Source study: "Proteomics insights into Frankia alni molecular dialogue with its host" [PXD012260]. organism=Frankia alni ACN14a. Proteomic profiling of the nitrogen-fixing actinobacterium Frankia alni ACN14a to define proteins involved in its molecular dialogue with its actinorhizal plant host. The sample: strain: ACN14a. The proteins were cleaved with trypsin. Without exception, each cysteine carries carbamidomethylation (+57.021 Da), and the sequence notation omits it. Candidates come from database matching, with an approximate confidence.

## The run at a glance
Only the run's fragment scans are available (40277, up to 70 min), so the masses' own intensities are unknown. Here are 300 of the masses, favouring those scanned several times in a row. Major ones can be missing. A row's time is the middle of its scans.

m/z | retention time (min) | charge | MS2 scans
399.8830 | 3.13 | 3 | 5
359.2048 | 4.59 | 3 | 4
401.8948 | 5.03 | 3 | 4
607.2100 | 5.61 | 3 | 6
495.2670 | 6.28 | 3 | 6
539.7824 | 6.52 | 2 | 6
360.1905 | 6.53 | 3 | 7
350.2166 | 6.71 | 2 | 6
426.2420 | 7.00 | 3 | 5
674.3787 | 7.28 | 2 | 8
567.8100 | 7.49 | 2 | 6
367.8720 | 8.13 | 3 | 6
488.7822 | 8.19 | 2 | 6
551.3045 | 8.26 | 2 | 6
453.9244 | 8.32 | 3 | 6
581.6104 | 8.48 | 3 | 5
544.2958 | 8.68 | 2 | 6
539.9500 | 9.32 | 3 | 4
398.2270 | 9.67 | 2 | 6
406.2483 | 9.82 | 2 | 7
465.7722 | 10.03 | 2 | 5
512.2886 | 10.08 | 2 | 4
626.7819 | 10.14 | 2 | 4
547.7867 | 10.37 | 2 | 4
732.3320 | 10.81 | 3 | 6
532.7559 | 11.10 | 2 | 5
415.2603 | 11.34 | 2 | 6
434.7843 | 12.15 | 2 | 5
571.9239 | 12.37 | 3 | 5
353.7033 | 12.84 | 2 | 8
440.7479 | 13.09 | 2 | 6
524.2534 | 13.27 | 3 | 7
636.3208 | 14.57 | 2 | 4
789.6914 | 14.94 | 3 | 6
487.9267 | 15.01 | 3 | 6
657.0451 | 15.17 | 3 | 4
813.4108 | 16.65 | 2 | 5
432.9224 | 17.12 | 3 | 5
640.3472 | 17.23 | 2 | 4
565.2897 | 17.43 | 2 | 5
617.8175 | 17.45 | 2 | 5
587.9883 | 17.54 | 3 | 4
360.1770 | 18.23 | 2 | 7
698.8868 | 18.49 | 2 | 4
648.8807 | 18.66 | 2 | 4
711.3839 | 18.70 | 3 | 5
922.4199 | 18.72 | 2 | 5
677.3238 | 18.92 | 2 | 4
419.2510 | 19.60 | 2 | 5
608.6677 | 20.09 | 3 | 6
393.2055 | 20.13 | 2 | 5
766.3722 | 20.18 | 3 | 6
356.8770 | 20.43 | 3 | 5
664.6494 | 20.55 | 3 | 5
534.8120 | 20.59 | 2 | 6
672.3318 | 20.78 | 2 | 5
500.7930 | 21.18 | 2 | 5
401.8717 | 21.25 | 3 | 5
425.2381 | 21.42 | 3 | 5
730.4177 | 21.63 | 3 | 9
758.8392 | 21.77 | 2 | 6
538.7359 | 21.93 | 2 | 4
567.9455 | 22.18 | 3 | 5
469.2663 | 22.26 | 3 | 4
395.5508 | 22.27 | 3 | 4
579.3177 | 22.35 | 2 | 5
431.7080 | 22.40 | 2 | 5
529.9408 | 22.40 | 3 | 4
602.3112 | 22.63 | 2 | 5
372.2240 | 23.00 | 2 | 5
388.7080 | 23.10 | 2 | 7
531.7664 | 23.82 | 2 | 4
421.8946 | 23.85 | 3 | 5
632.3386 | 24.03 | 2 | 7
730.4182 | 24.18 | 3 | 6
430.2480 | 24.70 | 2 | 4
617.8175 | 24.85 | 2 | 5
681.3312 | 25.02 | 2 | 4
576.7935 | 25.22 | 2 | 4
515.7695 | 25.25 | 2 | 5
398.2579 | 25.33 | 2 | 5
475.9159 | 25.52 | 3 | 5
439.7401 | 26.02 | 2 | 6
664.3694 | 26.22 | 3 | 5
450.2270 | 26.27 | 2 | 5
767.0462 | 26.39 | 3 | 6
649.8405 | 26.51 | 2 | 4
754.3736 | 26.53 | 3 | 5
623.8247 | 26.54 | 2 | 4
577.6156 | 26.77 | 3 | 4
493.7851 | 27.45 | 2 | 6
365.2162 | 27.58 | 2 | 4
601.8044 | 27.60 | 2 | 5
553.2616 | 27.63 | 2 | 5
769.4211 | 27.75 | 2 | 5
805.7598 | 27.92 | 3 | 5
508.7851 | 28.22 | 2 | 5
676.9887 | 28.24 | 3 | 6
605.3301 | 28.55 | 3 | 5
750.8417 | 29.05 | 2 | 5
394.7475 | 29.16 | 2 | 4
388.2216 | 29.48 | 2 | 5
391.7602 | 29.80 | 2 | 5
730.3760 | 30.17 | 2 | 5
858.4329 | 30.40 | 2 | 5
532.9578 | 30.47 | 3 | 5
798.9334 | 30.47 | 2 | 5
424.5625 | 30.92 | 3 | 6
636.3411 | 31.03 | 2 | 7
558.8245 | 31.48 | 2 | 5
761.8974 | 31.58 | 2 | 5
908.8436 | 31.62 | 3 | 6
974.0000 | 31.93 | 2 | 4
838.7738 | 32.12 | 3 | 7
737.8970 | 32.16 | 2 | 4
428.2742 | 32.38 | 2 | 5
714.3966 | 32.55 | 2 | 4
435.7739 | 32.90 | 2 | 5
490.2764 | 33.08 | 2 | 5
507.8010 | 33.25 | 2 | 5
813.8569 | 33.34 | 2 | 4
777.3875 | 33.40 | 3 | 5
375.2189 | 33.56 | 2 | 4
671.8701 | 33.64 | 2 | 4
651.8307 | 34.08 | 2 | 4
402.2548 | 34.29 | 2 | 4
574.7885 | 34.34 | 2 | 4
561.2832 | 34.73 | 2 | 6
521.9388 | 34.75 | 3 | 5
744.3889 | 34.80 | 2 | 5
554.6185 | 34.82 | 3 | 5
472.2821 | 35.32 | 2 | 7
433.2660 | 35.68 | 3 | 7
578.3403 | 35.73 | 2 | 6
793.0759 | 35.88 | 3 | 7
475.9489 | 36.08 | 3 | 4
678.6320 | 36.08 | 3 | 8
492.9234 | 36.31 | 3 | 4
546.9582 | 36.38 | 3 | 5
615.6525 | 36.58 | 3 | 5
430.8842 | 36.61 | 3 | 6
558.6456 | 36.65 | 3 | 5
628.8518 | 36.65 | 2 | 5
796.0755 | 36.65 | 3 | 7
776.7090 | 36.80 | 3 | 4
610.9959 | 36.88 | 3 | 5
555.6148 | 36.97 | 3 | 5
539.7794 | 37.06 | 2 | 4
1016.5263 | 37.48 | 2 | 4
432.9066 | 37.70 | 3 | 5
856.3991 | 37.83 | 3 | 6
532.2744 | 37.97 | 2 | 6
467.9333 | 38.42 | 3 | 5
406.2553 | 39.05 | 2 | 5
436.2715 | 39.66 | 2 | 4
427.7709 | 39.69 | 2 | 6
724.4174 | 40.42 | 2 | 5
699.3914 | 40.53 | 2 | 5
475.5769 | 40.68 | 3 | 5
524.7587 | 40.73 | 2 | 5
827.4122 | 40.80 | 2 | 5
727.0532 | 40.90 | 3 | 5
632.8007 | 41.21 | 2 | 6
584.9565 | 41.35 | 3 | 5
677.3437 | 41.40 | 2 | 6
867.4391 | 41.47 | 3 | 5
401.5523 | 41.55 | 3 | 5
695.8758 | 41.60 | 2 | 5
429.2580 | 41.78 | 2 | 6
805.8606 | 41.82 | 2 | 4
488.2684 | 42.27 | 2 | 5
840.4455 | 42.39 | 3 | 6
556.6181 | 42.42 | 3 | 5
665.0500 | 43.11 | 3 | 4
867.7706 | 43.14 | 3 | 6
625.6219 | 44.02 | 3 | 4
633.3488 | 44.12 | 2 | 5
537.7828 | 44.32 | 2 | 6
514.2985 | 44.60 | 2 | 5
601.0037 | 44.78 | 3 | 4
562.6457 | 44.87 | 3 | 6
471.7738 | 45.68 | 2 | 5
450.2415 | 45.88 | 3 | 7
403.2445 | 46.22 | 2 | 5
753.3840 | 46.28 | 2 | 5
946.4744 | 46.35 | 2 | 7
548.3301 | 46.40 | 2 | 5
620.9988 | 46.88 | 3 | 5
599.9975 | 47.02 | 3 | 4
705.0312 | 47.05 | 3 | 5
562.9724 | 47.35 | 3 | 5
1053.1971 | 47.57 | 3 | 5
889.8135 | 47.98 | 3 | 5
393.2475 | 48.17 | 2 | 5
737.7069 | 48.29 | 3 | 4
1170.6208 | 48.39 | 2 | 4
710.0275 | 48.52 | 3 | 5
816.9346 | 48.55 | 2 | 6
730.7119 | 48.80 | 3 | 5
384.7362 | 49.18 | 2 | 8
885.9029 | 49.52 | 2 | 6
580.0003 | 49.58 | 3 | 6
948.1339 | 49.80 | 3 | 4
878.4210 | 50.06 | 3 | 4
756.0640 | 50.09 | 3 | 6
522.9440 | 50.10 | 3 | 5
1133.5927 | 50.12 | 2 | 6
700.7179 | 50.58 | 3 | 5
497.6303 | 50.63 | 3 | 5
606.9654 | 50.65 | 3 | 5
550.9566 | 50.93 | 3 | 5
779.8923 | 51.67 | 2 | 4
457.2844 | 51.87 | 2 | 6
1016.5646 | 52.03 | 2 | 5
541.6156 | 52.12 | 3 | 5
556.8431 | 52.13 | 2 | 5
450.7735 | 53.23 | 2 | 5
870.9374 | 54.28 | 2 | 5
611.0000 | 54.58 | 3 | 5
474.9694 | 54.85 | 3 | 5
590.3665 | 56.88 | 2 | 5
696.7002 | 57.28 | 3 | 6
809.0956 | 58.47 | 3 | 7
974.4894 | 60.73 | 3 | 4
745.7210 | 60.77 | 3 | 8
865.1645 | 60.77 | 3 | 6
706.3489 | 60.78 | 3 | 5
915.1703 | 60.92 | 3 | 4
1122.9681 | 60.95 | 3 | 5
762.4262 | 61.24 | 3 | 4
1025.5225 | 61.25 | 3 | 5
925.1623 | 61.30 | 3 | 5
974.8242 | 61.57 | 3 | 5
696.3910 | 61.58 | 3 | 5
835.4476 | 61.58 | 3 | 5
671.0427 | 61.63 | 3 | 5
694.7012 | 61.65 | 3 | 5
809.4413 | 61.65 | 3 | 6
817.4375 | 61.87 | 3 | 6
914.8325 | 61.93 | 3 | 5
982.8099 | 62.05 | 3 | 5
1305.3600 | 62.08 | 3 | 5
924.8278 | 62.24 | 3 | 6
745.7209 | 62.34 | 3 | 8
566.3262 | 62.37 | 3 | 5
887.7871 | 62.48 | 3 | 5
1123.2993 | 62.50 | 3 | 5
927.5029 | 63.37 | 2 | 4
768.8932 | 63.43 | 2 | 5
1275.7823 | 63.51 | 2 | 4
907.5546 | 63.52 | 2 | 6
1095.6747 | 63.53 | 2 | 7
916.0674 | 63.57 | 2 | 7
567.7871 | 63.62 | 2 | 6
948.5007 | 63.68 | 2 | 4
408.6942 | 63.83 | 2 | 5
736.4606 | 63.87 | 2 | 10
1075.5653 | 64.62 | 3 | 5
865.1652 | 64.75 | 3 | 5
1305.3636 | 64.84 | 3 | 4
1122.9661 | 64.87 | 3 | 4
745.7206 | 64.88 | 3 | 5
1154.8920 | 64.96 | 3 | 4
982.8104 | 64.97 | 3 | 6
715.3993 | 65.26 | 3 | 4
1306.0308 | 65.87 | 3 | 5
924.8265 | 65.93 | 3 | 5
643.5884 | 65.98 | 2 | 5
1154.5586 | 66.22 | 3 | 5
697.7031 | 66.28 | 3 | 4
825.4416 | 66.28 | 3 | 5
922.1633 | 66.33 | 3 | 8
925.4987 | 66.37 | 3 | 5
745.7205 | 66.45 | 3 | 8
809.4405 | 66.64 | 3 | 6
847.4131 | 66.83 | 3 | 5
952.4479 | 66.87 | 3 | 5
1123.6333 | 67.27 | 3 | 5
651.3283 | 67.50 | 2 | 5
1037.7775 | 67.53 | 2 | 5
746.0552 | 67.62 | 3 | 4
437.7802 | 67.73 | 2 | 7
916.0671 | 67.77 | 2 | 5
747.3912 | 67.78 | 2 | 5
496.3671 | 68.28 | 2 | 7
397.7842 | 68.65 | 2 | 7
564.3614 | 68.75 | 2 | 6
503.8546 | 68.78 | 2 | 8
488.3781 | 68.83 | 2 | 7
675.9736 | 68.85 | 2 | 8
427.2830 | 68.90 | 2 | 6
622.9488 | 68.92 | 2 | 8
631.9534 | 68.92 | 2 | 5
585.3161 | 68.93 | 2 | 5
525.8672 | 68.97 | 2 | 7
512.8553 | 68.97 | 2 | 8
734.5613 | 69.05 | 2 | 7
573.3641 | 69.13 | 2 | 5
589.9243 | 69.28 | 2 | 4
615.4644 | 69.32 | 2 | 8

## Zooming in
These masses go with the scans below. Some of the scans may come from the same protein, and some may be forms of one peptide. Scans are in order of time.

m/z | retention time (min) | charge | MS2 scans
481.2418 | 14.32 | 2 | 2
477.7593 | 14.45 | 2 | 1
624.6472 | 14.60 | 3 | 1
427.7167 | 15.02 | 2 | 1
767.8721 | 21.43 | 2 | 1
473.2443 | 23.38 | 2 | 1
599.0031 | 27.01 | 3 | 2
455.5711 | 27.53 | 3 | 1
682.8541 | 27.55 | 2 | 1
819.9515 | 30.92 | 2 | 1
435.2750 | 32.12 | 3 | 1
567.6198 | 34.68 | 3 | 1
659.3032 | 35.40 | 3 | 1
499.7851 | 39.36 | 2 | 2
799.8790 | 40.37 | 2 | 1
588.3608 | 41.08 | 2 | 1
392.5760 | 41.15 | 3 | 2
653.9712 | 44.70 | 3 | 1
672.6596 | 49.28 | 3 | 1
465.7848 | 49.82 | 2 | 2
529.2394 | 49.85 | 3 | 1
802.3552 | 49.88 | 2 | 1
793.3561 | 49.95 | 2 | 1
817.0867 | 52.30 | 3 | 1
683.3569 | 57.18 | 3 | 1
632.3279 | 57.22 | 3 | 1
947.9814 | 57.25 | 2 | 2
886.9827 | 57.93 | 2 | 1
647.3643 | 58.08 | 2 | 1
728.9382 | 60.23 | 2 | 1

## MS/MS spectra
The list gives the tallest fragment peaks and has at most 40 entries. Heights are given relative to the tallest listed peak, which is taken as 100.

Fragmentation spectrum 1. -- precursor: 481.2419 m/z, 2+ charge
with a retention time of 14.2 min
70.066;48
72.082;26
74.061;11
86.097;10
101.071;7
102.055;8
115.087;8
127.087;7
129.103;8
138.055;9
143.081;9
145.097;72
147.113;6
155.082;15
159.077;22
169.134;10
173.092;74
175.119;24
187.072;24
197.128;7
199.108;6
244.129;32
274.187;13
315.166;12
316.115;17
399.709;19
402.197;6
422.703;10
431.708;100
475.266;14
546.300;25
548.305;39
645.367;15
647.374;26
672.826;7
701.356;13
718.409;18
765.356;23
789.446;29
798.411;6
Suggested sequence: VPGSAM(ox)EVR (leaning) / DAEVAGATAR via the M+1 peak (doubtful)
The evidence is split between these peptides.
From: Glucose-6-phosphate 1-dehydrogenase (zwf, Q0RH17), if the peptide is right
Ion assignments, taking the likeliest candidate: 70.066 imm P; 72.082 imm V; 102.055 imm E; 169.134 a2; 175.119 y1; 197.128 b2; 274.187 y2; 399.709 y8-64^2; 422.703 y8-18^2; 431.708 y8^2; 701.356 y7-64; 765.356 y7; 798.411 y8-64
Likely interfering peptide: TAAAVGSSAVK, charge 2, m/z 481.27; its peaks: 147.113 y1; 173.092 b2; 244.129 b3; 315.166 b4; 548.305 y6; 647.374 y7; 718.409 y8; 789.446 y9

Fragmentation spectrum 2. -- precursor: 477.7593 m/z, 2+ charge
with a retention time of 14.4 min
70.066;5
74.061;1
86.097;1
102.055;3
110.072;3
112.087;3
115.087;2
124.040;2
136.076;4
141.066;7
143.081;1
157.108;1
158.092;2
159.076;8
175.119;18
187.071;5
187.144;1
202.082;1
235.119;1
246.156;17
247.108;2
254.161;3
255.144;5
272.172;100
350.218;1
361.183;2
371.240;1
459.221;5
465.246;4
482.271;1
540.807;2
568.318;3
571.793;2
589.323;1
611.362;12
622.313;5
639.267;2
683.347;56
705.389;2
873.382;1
Suggested sequence: SNPLRDPR (fairly confident)
From: Glucose-6-phosphate 1-dehydrogenase (zwf, Q0RH17)
Ion assignments: 70.066 imm P; 86.097 imm L/I; 112.087 imm R-17; 157.108 y1-18; 158.092 y1-17; 175.119 y1; 202.082 b2; 254.161 y2-18; 255.144 y2-17; 272.172 y2; 482.271 int. PLRD; 568.318 b5; 683.347 b6

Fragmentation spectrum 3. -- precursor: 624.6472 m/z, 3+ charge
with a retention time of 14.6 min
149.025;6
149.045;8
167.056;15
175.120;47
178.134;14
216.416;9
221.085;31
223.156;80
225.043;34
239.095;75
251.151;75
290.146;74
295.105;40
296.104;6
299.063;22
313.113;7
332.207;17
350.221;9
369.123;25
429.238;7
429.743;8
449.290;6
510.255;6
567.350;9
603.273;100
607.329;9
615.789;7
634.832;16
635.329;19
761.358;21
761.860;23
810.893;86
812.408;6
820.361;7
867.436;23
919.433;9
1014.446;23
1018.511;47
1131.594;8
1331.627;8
Suggested sequence: HLVVHRDPAQDPTDDR via the M+1 peak (confident)
From: Cyclic dehypoxanthine futalosine synthase (mqnC, Q0RRX5)
Ion assignments: 175.120 y1; 223.156 a2; 251.151 b2; 290.146 y2; 332.207 b3-18; 350.221 b3; 429.238 b7^2; 429.743 b7^2 13C; 449.290 b4; 603.273 y5; 634.832 b11^2; 635.329 b11^2 13C; 761.358 y13^2; 761.860 y13^2 13C; 810.893 y14^2; 867.436 y15^2; 1014.446 y9

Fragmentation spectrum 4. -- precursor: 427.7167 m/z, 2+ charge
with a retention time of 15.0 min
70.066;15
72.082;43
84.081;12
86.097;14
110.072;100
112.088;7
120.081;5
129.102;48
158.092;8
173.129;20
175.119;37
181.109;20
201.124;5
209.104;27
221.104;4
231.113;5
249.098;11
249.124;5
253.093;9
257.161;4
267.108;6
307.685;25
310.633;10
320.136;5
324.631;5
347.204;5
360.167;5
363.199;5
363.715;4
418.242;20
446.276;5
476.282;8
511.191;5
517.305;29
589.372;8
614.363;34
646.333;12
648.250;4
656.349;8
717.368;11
Suggested sequence: HAEGWVR (confident)
From: Cyclic dehypoxanthine futalosine synthase (mqnC, Q0RRX5)
Ion assignments: 72.082 imm V; 110.072 imm H; 112.088 imm R-17; 158.092 y1-17; 175.119 y1; 181.109 a2; 209.104 b2; 257.161 y2-17; 320.136 b3-18; 646.333 y5; 717.368 y6

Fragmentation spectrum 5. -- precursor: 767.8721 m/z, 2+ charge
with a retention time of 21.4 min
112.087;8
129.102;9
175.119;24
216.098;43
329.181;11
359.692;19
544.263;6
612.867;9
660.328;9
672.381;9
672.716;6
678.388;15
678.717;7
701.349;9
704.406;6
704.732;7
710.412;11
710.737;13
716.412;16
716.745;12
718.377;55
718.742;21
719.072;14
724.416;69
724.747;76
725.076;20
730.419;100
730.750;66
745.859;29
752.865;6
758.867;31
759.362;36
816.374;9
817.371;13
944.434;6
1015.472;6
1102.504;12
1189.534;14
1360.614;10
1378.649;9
Suggested sequence: TNLSSAQDSGGWRR (fairly confident)
From: Glucose-6-phosphate 1-dehydrogenase (zwf, Q0RH17)
Ion assignments: 112.087 imm R-17; 175.119 y1; 216.098 b2; 329.181 b3; 660.328 y12^2; 701.349 y6-17; 718.377 y6; 758.867 precursor-18^2; 759.362 precursor-17^2; 816.374 y7-17; 817.371 b8; 944.434 y8-17; 1015.472 y9-17; 1102.504 y10-17; 1189.534 y11-17; 1360.614 b13

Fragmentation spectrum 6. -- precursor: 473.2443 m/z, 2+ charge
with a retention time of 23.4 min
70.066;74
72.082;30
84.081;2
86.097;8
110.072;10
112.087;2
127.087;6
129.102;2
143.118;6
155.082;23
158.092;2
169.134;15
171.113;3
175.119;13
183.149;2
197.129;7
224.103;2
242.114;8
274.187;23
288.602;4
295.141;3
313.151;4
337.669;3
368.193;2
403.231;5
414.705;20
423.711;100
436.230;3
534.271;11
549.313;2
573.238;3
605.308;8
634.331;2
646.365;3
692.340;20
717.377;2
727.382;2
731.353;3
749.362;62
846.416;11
Suggested sequence: VPGSAMEVR (confident)
From: Glucose-6-phosphate 1-dehydrogenase (zwf, Q0RH17)
Ion assignments: 70.066 imm P; 72.082 imm V; 112.087 imm R-17; 127.087 int. PG-28; 155.082 int. PG; 158.092 y1-17; 169.134 a2; 175.119 y1; 197.129 b2; 224.103 int. PGS-18; 242.114 int. PGS; 274.187 y2; 313.151 int. PGSA; 337.669 y6-18^2; 403.231 y3; 414.705 y8-18^2; 423.711 y8^2; 534.271 y4; 573.238 int. PGSAME; 605.308 y5; 692.340 y6; 731.353 y7-18; 749.362 y7; 846.416 y8

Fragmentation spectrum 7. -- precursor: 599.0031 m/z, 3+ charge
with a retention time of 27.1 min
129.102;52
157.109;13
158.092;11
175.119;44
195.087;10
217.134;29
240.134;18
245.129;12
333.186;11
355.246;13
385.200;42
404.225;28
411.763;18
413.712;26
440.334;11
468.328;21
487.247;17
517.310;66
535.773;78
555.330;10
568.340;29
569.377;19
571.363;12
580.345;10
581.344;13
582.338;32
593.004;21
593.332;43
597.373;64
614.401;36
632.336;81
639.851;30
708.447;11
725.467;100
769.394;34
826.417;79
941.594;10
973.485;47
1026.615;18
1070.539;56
Suggested sequence: RVVIEKPFGHDLASAR (confident)
From: Glucose-6-phosphate 1-dehydrogenase (zwf, Q0RH17)
Ion assignments: 157.109 y1-18; 158.092 y1-17; 175.119 y1; 195.087 int. GH; 217.134 int. PF-28; 245.129 int. PF; 333.186 y3; 355.246 b3; 385.200 y7^2; 404.225 y4; 411.763 b7^2; 413.712 y8^2; 440.334 a4; 468.328 b4; 487.247 y9^2; 517.310 y5; 535.773 y10^2; 569.377 a5; 580.345 b5-17; 582.338 b10^2; 593.004 precursor-18^3; 593.332 precursor-17^3; 597.373 b5; 632.336 y6; 639.851 b11^2; 708.447 b6-17; 725.467 b6; 769.394 y7; 826.417 y8; 973.485 y9; 1026.615 b9; 1070.539 y10

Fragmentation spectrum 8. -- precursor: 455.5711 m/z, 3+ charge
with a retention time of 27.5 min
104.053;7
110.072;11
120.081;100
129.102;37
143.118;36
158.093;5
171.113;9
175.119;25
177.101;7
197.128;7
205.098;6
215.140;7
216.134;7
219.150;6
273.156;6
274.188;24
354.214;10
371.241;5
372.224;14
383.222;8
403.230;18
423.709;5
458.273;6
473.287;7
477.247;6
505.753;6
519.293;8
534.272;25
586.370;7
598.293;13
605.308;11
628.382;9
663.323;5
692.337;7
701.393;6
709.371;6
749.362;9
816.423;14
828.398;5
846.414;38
Compared with scan 6, the neutral mass is about 419.22 Da heavier. Recurring here: scan 6's y2, y3, y4, y5, y6, y7, y8 and y8^2.
Suggested sequence: FGSKVPGSAMEVR (confident)
From: Glucose-6-phosphate 1-dehydrogenase (zwf, Q0RH17)
Ion assignments: 104.053 imm M; 120.081 imm F; 158.093 y1-17; 175.119 y1; 177.101 a2; 197.128 int. VP; 205.098 b2; 216.134 int. SK; 273.156 int. GSK; 274.188 y2; 372.224 int. GSKV; 403.230 y3; 423.709 y8^2; 519.293 b5; 534.272 y4; 605.308 y5; 692.337 y6; 749.362 y7; 828.398 y8-18; 846.414 y8

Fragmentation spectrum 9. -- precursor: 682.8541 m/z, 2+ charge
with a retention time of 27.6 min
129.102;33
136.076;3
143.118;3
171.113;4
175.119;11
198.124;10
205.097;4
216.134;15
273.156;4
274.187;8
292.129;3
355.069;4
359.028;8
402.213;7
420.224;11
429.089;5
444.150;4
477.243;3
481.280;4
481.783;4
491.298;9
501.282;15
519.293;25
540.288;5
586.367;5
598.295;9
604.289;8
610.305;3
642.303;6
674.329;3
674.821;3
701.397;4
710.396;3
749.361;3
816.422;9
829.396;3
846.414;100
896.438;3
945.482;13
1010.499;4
The same neutral mass as scan 8, in a different charge state and at about the same time. Recurring here: that scan's b2, b5, y1, y2, y7 and y8.
Suggested sequence: FGSKVPGSAMEVR (confident)
From: Glucose-6-phosphate 1-dehydrogenase (zwf, Q0RH17)
Ion assignments: 175.119 y1; 198.124 int. SK-18; 205.097 b2; 216.134 int. SK; 273.156 int. GSK; 274.187 y2; 292.129 b3; 402.213 b4-18; 420.224 b4; 491.298 a5; 501.282 b5-18; 519.293 b5; 749.361 y7; 846.414 y8; 945.482 y9

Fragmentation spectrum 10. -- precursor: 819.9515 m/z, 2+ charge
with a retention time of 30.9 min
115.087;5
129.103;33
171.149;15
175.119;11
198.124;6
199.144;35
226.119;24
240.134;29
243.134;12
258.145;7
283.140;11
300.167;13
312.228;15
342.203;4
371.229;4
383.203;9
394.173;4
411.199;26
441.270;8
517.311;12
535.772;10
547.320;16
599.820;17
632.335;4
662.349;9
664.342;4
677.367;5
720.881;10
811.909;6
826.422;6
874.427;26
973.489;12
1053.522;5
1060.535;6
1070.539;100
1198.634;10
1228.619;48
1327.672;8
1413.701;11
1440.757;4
Against scan 7, the neutral mass is about 156.10 Da lighter. Recurring here: that scan's y1, y5, y6, y8, y9, y10 and y10^2. Moved by the same mass: that scan's b3 to 199.144 (b2 here), b4 to 312.228 (b3 here), b5 to 441.270 (b4 here).
Suggested sequence: VVIEKPFGHDLASAR (confident)
From: Glucose-6-phosphate 1-dehydrogenase (zwf, Q0RH17)
Ion assignments: 171.149 a2; 175.119 y1; 199.144 b2; 240.134 int. EK-18; 243.134 int. IE; 258.145 int. EK; 312.228 b3; 342.203 int. VIE; 371.229 int. IEK; 441.270 b4; 517.311 y5; 535.772 y10^2; 599.820 y11^2; 632.335 y6; 664.342 y12^2; 720.881 y13^2; 826.422 y8; 973.489 y9; 1053.522 y10-17; 1070.539 y10; 1198.634 y11; 1327.672 y12; 1440.757 y13

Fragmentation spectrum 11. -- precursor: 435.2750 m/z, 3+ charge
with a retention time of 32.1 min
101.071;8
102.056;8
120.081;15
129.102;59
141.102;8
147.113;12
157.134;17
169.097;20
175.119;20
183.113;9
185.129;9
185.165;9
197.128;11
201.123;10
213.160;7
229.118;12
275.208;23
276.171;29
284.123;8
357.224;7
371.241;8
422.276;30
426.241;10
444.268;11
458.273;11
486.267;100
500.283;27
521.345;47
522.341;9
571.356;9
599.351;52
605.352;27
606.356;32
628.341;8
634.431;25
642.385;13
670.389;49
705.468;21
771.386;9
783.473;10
Suggested sequence: RVTEIAIVFKK (confident)
From: Glucose-6-phosphate 1-dehydrogenase (zwf, Q0RH17)
Ion assignments: 102.056 imm E; 120.081 b2-17^2; 129.102 y1-18; 147.113 y1; 157.134 int. IA-28; 183.113 int. VT-18; 185.129 int. IA; 185.165 int. IV-28; 201.123 int. VT; 213.160 int. IV; 275.208 y2; 276.171 int. FK; 357.224 b3; 422.276 y3; 458.273 a4; 486.267 b4; 521.345 y4; 571.356 a5; 599.351 b5; 634.431 y5; 670.389 b6; 705.468 y6; 783.473 b7

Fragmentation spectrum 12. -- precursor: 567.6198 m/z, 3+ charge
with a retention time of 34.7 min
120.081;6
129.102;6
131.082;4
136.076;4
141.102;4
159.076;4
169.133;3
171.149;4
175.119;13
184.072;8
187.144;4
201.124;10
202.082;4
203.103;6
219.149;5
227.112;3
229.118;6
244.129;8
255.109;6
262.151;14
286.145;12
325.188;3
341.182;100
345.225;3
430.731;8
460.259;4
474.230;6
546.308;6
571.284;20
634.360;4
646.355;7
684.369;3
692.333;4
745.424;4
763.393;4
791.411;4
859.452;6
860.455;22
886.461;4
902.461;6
Suggested sequence: VPGYLDEKDIPPDSR (fairly confident)
From: Glucose-6-phosphate 1-dehydrogenase (zwf, Q0RH17)
Ion assignments: 136.076 imm Y; 169.133 a2; 175.119 y1; 262.151 y2; 286.145 y5^2; 474.230 y4; 571.284 y5; 684.369 y6; 902.461 b8

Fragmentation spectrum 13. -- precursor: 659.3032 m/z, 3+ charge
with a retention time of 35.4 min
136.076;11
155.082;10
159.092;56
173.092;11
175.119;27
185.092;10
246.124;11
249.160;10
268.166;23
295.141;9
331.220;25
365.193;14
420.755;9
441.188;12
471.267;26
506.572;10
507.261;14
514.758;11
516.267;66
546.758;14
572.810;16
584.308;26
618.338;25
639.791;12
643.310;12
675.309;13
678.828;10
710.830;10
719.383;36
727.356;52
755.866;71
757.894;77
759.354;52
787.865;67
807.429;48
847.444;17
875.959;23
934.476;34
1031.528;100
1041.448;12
Suggested sequence: AGSWGPAAADEM(ox)LAADDRR (fairly confident)
From: Glucose-6-phosphate 1-dehydrogenase (zwf, Q0RH17)
Ion assignments: 159.092 imm W; 175.119 y1; 331.220 y2; 441.188 b5-18; 514.758 y9-64^2; 546.758 y9^2; 639.791 y11^2; 643.310 y12-64^2; 675.309 y12^2; 678.828 y13-64^2; 710.830 y13^2; 727.356 y14-64^2; 755.866 y15-64^2; 759.354 y14^2; 787.865 y15^2

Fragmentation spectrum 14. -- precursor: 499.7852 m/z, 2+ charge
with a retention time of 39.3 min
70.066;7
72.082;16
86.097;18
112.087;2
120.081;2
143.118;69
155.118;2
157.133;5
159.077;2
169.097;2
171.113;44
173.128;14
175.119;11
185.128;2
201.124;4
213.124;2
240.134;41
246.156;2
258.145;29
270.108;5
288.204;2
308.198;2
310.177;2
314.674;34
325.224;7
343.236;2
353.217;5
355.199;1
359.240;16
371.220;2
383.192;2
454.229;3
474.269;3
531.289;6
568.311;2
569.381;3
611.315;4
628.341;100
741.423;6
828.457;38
Suggested sequence: AVSLPGDLAR (confident)
From: Glucose-6-phosphate 1-dehydrogenase (zwf, Q0RH17)
Ion assignments: 70.066 imm P; 72.082 imm V; 86.097 imm L/I; 112.087 imm R-17; 143.118 a2; 157.133 int. LA-28; 171.113 b2; 173.128 int. SL-28; 175.119 y1; 185.128 int. LA; 201.124 int. SL; 240.134 b3-18; 246.156 y2; 258.145 b3; 270.108 int. PGD; 314.674 y6^2; 353.217 b4-18; 355.199 int. SLPG; 359.240 y3; 371.220 y7^2; 383.192 int. LPGD; 454.229 int. PGDLA; 474.269 y4; 531.289 y5; 611.315 y6-17; 628.341 y6; 741.423 y7; 828.457 y8

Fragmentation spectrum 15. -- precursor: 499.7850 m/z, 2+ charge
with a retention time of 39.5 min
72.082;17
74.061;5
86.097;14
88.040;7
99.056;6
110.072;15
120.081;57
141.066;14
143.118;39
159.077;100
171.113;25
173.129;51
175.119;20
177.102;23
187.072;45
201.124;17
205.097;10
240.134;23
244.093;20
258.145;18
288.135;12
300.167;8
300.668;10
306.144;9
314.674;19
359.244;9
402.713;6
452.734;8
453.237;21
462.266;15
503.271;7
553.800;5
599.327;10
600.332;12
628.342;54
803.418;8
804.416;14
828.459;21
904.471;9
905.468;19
The same precursor as scan 14 and at about the same time. Recurring here: scan 14's b2, b3, y1, y3, y6, y6^2 and y8.
Suggested sequence: AVSLPGDLAR (confident)
From: Glucose-6-phosphate 1-dehydrogenase (zwf, Q0RH17)
Ion assignments: 72.082 imm V; 86.097 imm L/I; 88.040 imm D; 143.118 a2; 171.113 b2; 175.119 y1; 240.134 b3-18; 258.145 b3; 314.674 y6^2; 359.244 y3; 628.342 y6; 828.459 y8
Likely interfering peptide: DAGFTVTGFHSTVR, charge 3, m/z 498.92; its peaks: 187.072 b2; 244.093 b3; 462.266 y4; 599.327 y5; 803.418 y7

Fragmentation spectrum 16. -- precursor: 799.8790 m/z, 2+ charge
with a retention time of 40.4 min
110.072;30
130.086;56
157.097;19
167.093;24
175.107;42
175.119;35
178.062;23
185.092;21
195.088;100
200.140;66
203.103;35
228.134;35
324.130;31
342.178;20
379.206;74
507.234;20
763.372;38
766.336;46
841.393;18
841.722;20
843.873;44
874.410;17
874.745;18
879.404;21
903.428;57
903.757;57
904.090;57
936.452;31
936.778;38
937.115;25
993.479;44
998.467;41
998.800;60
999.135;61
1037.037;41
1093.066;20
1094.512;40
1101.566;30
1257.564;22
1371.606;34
Suggested sequence: NINYTNICVTACR (fairly confident)
From: Cyclic dehypoxanthine futalosine synthase (mqnC, Q0RRX5)
Ion assignments: 175.119 y1; 200.140 a2; 228.134 b2; 342.178 b3; 507.234 y4; 766.336 y6; 1094.512 y9; 1257.564 y10; 1371.606 y11

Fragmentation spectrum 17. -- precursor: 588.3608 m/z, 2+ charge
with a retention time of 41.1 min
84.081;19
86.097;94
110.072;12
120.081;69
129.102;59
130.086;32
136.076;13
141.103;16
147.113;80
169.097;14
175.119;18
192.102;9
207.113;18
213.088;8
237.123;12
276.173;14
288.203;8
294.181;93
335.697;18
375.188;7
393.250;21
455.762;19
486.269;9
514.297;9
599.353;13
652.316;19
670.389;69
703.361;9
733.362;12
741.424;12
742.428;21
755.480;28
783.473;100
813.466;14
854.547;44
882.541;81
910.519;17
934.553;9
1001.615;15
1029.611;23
Compared with scan 11, this peptide measures about 128.10 Da lighter. Shared peaks include scan 11's b4, b5, b6, b7 and y1. Moved by the same mass: that scan's y3 to 294.181 (y2 here), y4 to 393.250 (y3 here).
Suggested sequence: RVTEIAIVFK (confident)
From: Glucose-6-phosphate 1-dehydrogenase (zwf, Q0RH17)
Ion assignments: 84.081 imm K-17; 86.097 imm L/I; 120.081 imm F; 129.102 y1-18; 130.086 y1-17; 147.113 y1; 276.173 y2-18; 294.181 y2; 335.697 b6^2; 393.250 y3; 486.269 b4; 599.353 b5; 670.389 b6; 755.480 a7; 783.473 b7; 854.547 a8; 882.541 b8; 1001.615 a9; 1029.611 b9

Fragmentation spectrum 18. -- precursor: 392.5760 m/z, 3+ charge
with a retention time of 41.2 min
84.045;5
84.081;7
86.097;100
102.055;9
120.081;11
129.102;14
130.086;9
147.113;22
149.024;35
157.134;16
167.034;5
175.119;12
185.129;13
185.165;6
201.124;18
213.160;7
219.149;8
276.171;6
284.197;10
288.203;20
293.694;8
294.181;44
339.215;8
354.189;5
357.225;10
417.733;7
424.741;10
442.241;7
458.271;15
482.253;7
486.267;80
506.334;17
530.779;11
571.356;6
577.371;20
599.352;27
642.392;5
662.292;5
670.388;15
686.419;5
The same neutral mass as scan 17, at another charge and at about the same time. The peaks in common include that scan's b4, b5, b6, y1 and y2.
Suggested sequence: RVTEIAIVFK (confident)
From: Glucose-6-phosphate 1-dehydrogenase (zwf, Q0RH17)
Ion assignments: 84.045 imm E-18; 84.081 imm K-17; 86.097 imm L/I; 102.055 imm E; 120.081 b2-17^2; 129.102 y1-18; 130.086 y1-17; 147.113 y1; 157.134 int. IA-28; 185.129 int. IA; 185.165 int. IV-28; 201.124 int. VT; 213.160 int. IV; 276.171 y2-18; 284.197 int. AIV; 294.181 y2; 339.215 b3-18; 357.225 b3; 458.271 a4; 486.267 b4; 506.334 y4; 571.356 a5; 577.371 y5; 599.352 b5; 642.392 a6; 670.388 b6

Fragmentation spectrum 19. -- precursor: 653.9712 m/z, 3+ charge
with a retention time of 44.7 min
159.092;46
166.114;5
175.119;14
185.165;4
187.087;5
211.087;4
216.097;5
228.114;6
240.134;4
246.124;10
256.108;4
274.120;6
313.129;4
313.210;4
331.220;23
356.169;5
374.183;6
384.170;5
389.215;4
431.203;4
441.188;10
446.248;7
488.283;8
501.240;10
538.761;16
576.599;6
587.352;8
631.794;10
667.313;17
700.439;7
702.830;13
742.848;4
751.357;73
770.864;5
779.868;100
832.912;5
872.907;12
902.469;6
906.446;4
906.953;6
Relative to scan 13, the neutral mass is about 16.00 Da lighter. Recurring here: scan 13's y1 and y2. Moved by the same mass, divided by the ion's charge: scan 13's y9^2 to 538.761, y11^2 to 631.794, y12^2 to 667.313, y13^2 to 702.830, y14^2 to 751.357.
Suggested sequence: AGSWGPAAADEMLAADDRR (confident)
From: Glucose-6-phosphate 1-dehydrogenase (zwf, Q0RH17)
Ion assignments: 159.092 imm W; 166.114 y2^2; 175.119 y1; 216.097 b3; 240.134 int. PAA; 246.124 int. SW-28; 256.108 int. SW-18; 274.120 int. SW; 313.210 y2-18; 331.220 y2; 384.170 b4-18; 441.188 b5-18; 446.248 y3; 538.761 y9^2; 631.794 y11^2; 667.313 y12^2; 702.830 y13^2; 742.848 y14-17^2; 751.357 y14^2; 770.864 y15-18^2; 779.868 y15^2; 872.907 y16^2

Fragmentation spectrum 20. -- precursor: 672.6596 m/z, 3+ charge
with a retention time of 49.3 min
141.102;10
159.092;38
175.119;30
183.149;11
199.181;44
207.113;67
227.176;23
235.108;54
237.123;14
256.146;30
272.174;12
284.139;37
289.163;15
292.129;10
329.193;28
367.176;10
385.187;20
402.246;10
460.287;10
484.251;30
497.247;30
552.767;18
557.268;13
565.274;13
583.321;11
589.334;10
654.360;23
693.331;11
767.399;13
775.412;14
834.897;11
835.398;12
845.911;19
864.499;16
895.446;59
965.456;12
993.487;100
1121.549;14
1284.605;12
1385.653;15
Suggested sequence: SFIPWTYQPENNHLGGR (confident)
From: Cyclic dehypoxanthine futalosine synthase (mqnC, Q0RRX5)
Ion assignments: 159.092 imm W; 175.119 y1; 207.113 a2; 235.108 b2; 256.146 int. PW-28; 284.139 int. PW; 289.163 y3; 292.129 int. YQ; 367.176 int. PWT-18; 385.187 int. PWT; 402.246 y4; 497.247 y9^2; 552.767 y10-17^2; 693.331 y12^2; 767.399 y7; 834.897 y14^2; 835.398 y14^2 13C; 895.446 b7; 993.487 y9; 1121.549 y10; 1284.605 y11; 1385.653 y12

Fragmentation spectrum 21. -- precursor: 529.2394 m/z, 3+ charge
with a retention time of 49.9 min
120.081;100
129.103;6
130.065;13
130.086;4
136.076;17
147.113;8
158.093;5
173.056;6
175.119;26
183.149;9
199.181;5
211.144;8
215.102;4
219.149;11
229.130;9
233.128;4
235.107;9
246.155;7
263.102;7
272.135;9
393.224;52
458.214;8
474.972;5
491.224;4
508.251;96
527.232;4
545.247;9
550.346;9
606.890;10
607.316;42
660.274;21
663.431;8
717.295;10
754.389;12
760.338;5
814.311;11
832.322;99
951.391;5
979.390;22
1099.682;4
Suggested sequence: RDWSDGDFVDFAR (confident)
From: Glucose-6-phosphate 1-dehydrogenase (zwf, Q0RH17)
Ion assignments: 120.081 imm F; 158.093 y1-17; 173.056 int. DG; 175.119 y1; 215.102 int. VD; 229.130 y2-17; 235.107 int. DF-28; 246.155 y2; 263.102 int. DF; 272.135 b2; 393.224 y3; 458.214 b3; 491.224 y4-17; 508.251 y4; 527.232 b4-18; 545.247 b4; 607.316 y5; 660.274 b5; 717.295 b6; 754.389 y6; 814.311 b7-18; 832.322 b7; 951.391 a8; 979.390 b8

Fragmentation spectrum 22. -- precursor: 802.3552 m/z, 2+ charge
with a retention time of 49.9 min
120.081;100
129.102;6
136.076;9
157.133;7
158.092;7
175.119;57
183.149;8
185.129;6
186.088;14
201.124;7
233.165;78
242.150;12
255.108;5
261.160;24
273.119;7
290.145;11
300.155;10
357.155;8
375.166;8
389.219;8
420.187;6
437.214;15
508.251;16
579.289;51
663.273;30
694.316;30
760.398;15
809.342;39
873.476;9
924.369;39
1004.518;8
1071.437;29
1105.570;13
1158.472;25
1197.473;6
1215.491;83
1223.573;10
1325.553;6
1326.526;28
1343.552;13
Suggested sequence: FLQGSFDDDAAFDR (confident)
From: Glucose-6-phosphate 1-dehydrogenase (zwf, Q0RH17)
Ion assignments: 120.081 imm F; 158.092 y1-17; 175.119 y1; 186.088 int. QG; 233.165 a2; 242.150 int. LQ; 261.160 b2; 273.119 y2-17; 290.145 y2; 389.219 b3; 420.187 y3-17; 437.214 y3; 508.251 y4; 579.289 y5; 663.273 y12-18^2; 694.316 y6; 809.342 y7; 924.369 y8; 1071.437 y9; 1158.472 y10; 1197.473 y11-18; 1215.491 y11; 1326.526 y12-17; 1343.552 y12

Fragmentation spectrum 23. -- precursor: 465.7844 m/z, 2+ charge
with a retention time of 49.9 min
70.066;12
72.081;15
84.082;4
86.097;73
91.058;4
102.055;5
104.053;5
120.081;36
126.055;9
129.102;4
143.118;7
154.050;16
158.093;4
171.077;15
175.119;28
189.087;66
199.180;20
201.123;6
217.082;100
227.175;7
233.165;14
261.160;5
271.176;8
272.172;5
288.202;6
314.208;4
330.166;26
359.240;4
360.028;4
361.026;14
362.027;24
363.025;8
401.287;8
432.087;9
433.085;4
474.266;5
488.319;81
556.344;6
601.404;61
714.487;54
Suggested sequence: SELISLIR (confident)
From: Cyclic dehypoxanthine futalosine synthase (mqnC, Q0RRX5)
Ion assignments: 86.097 imm L/I; 102.055 imm E; 158.093 y1-17; 175.119 y1; 189.087 a2; 199.180 int. LI-28; 201.123 int. IS; 217.082 b2; 227.175 int. LI; 271.176 y2-17; 288.202 y2; 314.208 int. LIS; 330.166 b3; 401.287 y3; 488.319 y4; 601.404 y5; 714.487 y6

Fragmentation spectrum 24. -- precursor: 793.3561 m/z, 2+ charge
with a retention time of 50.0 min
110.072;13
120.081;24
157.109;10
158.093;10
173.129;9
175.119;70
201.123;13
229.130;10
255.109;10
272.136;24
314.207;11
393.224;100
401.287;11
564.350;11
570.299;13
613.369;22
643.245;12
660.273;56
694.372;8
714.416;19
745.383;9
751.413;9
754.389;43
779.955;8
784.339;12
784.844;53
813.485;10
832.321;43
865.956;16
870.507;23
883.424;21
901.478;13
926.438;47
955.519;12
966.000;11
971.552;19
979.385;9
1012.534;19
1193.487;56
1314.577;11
Same neutral mass as scan 21, in a different charge state and at about the same time. Recurring here: that scan's b2, b5, b7, b8, y1, y3 and y6.
Suggested sequence: RDWSDGDFVDFAR (confident)
From: Glucose-6-phosphate 1-dehydrogenase (zwf, Q0RH17)
Ion assignments: 120.081 imm F; 157.109 y1-18; 158.093 y1-17; 175.119 y1; 229.130 y2-17; 255.109 b2-17; 272.136 b2; 393.224 y3; 643.245 b5-17; 660.273 b5; 754.389 y6; 784.844 precursor-17^2; 832.321 b7; 926.438 y8; 979.385 b8; 1193.487 b10; 1314.577 y11
Likely interfering peptide: ALRGGDPTDPATDVGPLIDEAAAR, charge 3, m/z 793.40; its peaks: 570.299 b6; 745.383 y7; 883.424 b9; 955.519 y9

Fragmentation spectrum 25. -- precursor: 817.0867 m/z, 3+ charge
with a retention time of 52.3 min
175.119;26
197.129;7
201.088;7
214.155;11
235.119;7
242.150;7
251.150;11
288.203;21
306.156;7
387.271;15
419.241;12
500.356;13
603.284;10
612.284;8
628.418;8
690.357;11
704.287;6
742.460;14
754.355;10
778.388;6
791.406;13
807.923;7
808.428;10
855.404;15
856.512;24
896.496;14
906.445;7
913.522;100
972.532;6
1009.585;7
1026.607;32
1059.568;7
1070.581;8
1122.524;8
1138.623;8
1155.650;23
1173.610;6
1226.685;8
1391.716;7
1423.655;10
Suggested sequence: APHLPFDQTDTAELGNNQLVIR (confident)
From: Glucose-6-phosphate 1-dehydrogenase (zwf, Q0RH17)
Ion assignments: 175.119 y1; 201.088 int. AE; 214.155 int. QL-28; 235.119 int. PH; 242.150 int. QL; 251.150 int. HL; 288.203 y2; 306.156 b3; 387.271 y3; 419.241 b4; 500.356 y4; 603.284 b11-18^2; 612.284 b11^2; 628.418 y5; 704.287 int. PFDQTD; 742.460 y6; 778.388 b7; 896.496 y8-17; 906.445 b8; 913.522 y8; 1009.585 y9-17; 1026.607 y9; 1122.524 b10; 1138.623 y10-17; 1155.650 y10; 1226.685 y11; 1423.655 b13

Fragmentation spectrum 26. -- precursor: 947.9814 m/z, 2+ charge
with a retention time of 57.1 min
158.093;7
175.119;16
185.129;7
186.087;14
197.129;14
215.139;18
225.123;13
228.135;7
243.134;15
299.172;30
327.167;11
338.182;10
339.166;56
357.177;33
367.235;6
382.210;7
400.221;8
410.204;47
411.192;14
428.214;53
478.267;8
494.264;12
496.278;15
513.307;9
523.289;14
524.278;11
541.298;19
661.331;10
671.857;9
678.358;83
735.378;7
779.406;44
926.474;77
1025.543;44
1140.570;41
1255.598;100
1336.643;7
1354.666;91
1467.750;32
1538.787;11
Suggested sequence: ELNALVDDVFTPSGVYR (confident)
From: Glucose-6-phosphate 1-dehydrogenase (zwf, Q0RH17)
Ion assignments: 158.093 y1-17; 175.119 y1; 185.129 int. AL; 186.087 int. NA; 215.139 a2; 225.123 b2-18; 228.135 int. LN; 243.134 b2; 299.172 int. LNA; 338.182 y2; 339.166 b3-18; 357.177 b3; 400.221 a4; 410.204 b4-18; 411.192 b4-17; 428.214 b4; 513.307 a5; 523.289 b5-18; 541.298 b5; 661.331 y6-17; 678.358 y6; 779.406 y7; 926.474 y8; 1025.543 y9; 1140.570 y10; 1255.598 y11; 1354.666 y12; 1467.750 y13; 1538.787 y14

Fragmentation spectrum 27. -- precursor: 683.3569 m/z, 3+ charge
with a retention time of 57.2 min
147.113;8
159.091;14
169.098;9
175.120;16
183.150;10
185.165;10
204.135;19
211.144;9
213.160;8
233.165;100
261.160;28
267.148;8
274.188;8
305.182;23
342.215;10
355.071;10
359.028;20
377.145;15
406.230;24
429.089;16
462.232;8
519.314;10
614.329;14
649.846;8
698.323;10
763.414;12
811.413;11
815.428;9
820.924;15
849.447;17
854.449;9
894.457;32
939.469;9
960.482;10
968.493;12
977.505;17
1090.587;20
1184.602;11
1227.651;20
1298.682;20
Suggested sequence: LFFDNIAHLQGSWLTTGK (confident)
From: Cyclic dehypoxanthine futalosine synthase (mqnC, Q0RRX5)
Ion assignments: 147.113 y1; 159.091 imm W; 204.135 y2; 233.165 a2; 261.160 b2; 305.182 y3; 377.145 int. FDN; 406.230 y4; 519.314 y5; 614.329 y11^2; 649.846 y12^2; 763.414 y14^2; 820.924 y15^2; 849.447 y8; 894.457 y16^2; 960.482 y9-17; 977.505 y9; 1090.587 y10; 1227.651 y11; 1298.682 y12

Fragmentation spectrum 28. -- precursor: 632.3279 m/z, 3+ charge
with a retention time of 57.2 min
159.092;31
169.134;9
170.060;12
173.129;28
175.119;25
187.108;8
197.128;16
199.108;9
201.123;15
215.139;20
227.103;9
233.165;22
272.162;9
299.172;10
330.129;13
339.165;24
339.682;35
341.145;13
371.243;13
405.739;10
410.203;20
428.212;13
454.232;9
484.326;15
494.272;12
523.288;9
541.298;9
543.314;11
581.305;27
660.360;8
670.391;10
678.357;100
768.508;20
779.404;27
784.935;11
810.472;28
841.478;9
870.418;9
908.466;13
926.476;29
Same neutral mass as scan 26, at another charge and at about the same time. Shared peaks include that scan's b4, b5, y1, y6, y7 and y8.
Suggested sequence: ELNALVDDVFTPSGVYR (fairly confident)
From: Glucose-6-phosphate 1-dehydrogenase (zwf, Q0RH17)
Ion assignments: 175.119 y1; 199.108 int. TP; 215.139 a2; 299.172 int. LNA; 330.129 int. VDD; 339.165 b3-18; 339.682 y6^2; 410.203 b4-18; 428.212 b4; 494.272 y4; 523.288 b5-18; 541.298 b5; 581.305 y5; 678.357 y6; 779.404 y7; 870.418 b8; 908.466 y8-18; 926.476 y8

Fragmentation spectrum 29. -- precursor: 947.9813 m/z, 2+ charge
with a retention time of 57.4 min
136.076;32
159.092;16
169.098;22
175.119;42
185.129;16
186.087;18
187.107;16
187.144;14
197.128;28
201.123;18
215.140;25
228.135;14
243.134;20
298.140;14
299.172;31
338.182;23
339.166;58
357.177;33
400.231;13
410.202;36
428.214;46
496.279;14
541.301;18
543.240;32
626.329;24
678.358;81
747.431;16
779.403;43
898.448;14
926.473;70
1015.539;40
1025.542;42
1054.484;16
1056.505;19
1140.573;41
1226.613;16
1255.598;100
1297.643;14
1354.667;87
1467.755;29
The same precursor as scan 26 and at about the same time. Recurring here: scan 26's y6, y7, y8, y9, y10, y11, y12 and y13.
Suggested sequence: ELNALVDDVFTPSGVYR (confident)
From: Glucose-6-phosphate 1-dehydrogenase (zwf, Q0RH17)
Ion assignments: 136.076 imm Y; 175.119 y1; 185.129 int. AL; 186.087 int. NA; 215.140 a2; 228.135 int. LN; 243.134 b2; 299.172 int. LNA; 338.182 y2; 339.166 b3-18; 357.177 b3; 410.202 b4-18; 428.214 b4; 541.301 b5; 678.358 y6; 779.403 y7; 926.473 y8; 1025.542 y9; 1140.573 y10; 1255.598 y11; 1297.643 b12-17; 1354.667 y12; 1467.755 y13

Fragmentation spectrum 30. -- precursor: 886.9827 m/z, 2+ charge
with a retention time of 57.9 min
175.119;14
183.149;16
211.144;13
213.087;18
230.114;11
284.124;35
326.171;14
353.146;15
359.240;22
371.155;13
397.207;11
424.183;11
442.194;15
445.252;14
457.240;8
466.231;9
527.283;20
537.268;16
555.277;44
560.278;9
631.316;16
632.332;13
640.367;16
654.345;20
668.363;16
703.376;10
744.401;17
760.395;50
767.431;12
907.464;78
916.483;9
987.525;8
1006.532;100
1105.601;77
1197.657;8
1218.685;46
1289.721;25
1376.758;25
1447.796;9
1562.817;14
Suggested sequence: LPDASALVVFGATGDLAR (confident)
From: Glucose-6-phosphate 1-dehydrogenase (zwf, Q0RH17)
Ion assignments: 175.119 y1; 183.149 a2; 211.144 b2; 213.087 int. PD; 230.114 int. ASA; 284.124 int. PDA; 326.171 b3; 359.240 y3; 371.155 int. PDAS; 397.207 b4; 442.194 int. PDASA; 457.240 y4-17; 466.231 b5-18; 527.283 a6; 537.268 b6-18; 555.277 b6; 632.332 y6; 640.367 a7; 668.363 b7; 703.376 y7; 760.395 y8; 767.431 b8; 907.464 y9; 1006.532 y10; 1105.601 y11; 1218.685 y12; 1289.721 y13; 1376.758 y14; 1447.796 y15; 1562.817 y16

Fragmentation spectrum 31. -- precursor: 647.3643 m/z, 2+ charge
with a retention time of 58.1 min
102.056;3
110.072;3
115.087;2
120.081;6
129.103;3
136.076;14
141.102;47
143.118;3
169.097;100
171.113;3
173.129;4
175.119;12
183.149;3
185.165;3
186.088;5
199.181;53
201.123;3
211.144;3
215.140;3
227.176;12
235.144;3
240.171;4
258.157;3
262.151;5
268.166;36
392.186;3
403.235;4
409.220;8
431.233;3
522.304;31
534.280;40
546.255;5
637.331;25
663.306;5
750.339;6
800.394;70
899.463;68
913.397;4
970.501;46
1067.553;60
Suggested sequence: LIPAVYDLFSR (confident)
From: Glucose-6-phosphate 1-dehydrogenase (zwf, Q0RH17)
Ion assignments: 120.081 imm F; 136.076 imm Y; 141.102 int. PA-28; 143.118 int. AV-28; 169.097 int. PA; 171.113 int. AV; 175.119 y1; 183.149 int. IP-28; 199.181 a2; 211.144 int. IP; 227.176 b2; 262.151 y2; 268.166 int. PAV; 409.220 y3; 522.304 y4; 534.280 y9^2; 546.255 int. PAVYD; 637.331 y5; 800.394 y6; 899.463 y7; 970.501 y8; 1067.553 y9

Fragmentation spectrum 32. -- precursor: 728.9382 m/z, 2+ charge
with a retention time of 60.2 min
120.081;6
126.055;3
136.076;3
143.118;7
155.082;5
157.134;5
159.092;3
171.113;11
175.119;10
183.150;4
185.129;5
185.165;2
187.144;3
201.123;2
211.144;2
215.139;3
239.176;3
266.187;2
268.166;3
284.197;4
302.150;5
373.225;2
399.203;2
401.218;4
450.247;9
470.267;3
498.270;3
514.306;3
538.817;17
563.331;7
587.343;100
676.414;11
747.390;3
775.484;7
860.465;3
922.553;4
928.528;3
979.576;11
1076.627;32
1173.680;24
Suggested sequence: GLLPPGFVLLGFAR (confident)
From: Glucose-6-phosphate 1-dehydrogenase (zwf, Q0RH17)
Ion assignments: 120.081 imm F; 143.118 a2; 155.082 int. PG; 171.113 b2; 175.119 y1; 183.150 int. LP-28; 211.144 int. LP; 266.187 b3-18; 284.197 b3; 302.150 int. PGF; 399.203 int. PPGF; 401.218 int. PGFV; 450.247 y4; 498.270 int. PPGFV; 514.306 int. PGFVL; 538.817 y10^2; 563.331 y5; 587.343 y11^2; 676.414 y6; 775.484 y7; 922.553 y8; 979.576 y9; 1076.627 y10; 1173.680 y11

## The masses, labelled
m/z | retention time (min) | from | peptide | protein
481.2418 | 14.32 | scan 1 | VPGSAM(ox)EVR (uncertain) | zwf, if the peptide is right
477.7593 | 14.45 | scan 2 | SNPLRDPR | zwf
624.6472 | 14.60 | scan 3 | HLVVHRDPAQDPTDDR via the M+1 peak | mqnC
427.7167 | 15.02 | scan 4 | HAEGWVR | mqnC
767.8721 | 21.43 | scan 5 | TNLSSAQDSGGWRR | zwf
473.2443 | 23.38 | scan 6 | VPGSAMEVR | zwf
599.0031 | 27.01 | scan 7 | RVVIEKPFGHDLASAR | zwf
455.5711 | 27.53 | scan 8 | FGSKVPGSAMEVR | zwf
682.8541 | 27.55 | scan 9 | FGSKVPGSAMEVR | zwf
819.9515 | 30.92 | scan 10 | VVIEKPFGHDLASAR | zwf
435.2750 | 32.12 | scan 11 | RVTEIAIVFKK | zwf
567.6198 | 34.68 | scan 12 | VPGYLDEKDIPPDSR | zwf
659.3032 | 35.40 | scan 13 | AGSWGPAAADEM(ox)LAADDRR | zwf
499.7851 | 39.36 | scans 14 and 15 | AVSLPGDLAR | zwf
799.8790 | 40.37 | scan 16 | NINYTNICVTACR | mqnC
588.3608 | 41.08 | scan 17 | RVTEIAIVFK | zwf
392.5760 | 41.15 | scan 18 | RVTEIAIVFK | zwf
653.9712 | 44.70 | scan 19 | AGSWGPAAADEMLAADDRR | zwf
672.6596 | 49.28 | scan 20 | SFIPWTYQPENNHLGGR | mqnC
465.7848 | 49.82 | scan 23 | SELISLIR | mqnC
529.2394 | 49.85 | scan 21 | RDWSDGDFVDFAR | zwf
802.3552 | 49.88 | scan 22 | FLQGSFDDDAAFDR | zwf
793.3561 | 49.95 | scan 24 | RDWSDGDFVDFAR | zwf
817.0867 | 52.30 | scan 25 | APHLPFDQTDTAELGNNQLVIR | zwf
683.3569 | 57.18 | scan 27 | LFFDNIAHLQGSWLTTGK | mqnC
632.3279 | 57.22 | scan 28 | ELNALVDDVFTPSGVYR | zwf
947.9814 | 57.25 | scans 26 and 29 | ELNALVDDVFTPSGVYR | zwf
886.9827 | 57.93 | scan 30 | LPDASALVVFGATGDLAR | zwf
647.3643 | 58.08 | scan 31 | LIPAVYDLFSR | zwf
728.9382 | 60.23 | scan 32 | GLLPPGFVLLGFAR | zwf

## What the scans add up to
- Scans 2, 5, 6, 7, 8, 9, 10, 11, 12, 13, 14, 15, 17, 18, 19, 21, 22, 24, 25, 26, 28, 29, 30, 31 and 32: 18 peptides of Glucose-6-phosphate 1-dehydrogenase (zwf, Q0RH17). These scans cover residues 7-14, 21-38, 41-78, 103-116, 155-200, 296-305, 322-336, 368-400, 411-423 and 488-506 of its 510 residues. Scan 1 may belong here too.
- Scans 3, 4, 16, 20, 23 and 27: 6 peptides of Cyclic dehypoxanthine futalosine synthase (mqnC, Q0RRX5). These scans cover residues 64-76, 86-92, 251-267, 284-301, 337-344 and 359-374 of its 390 residues.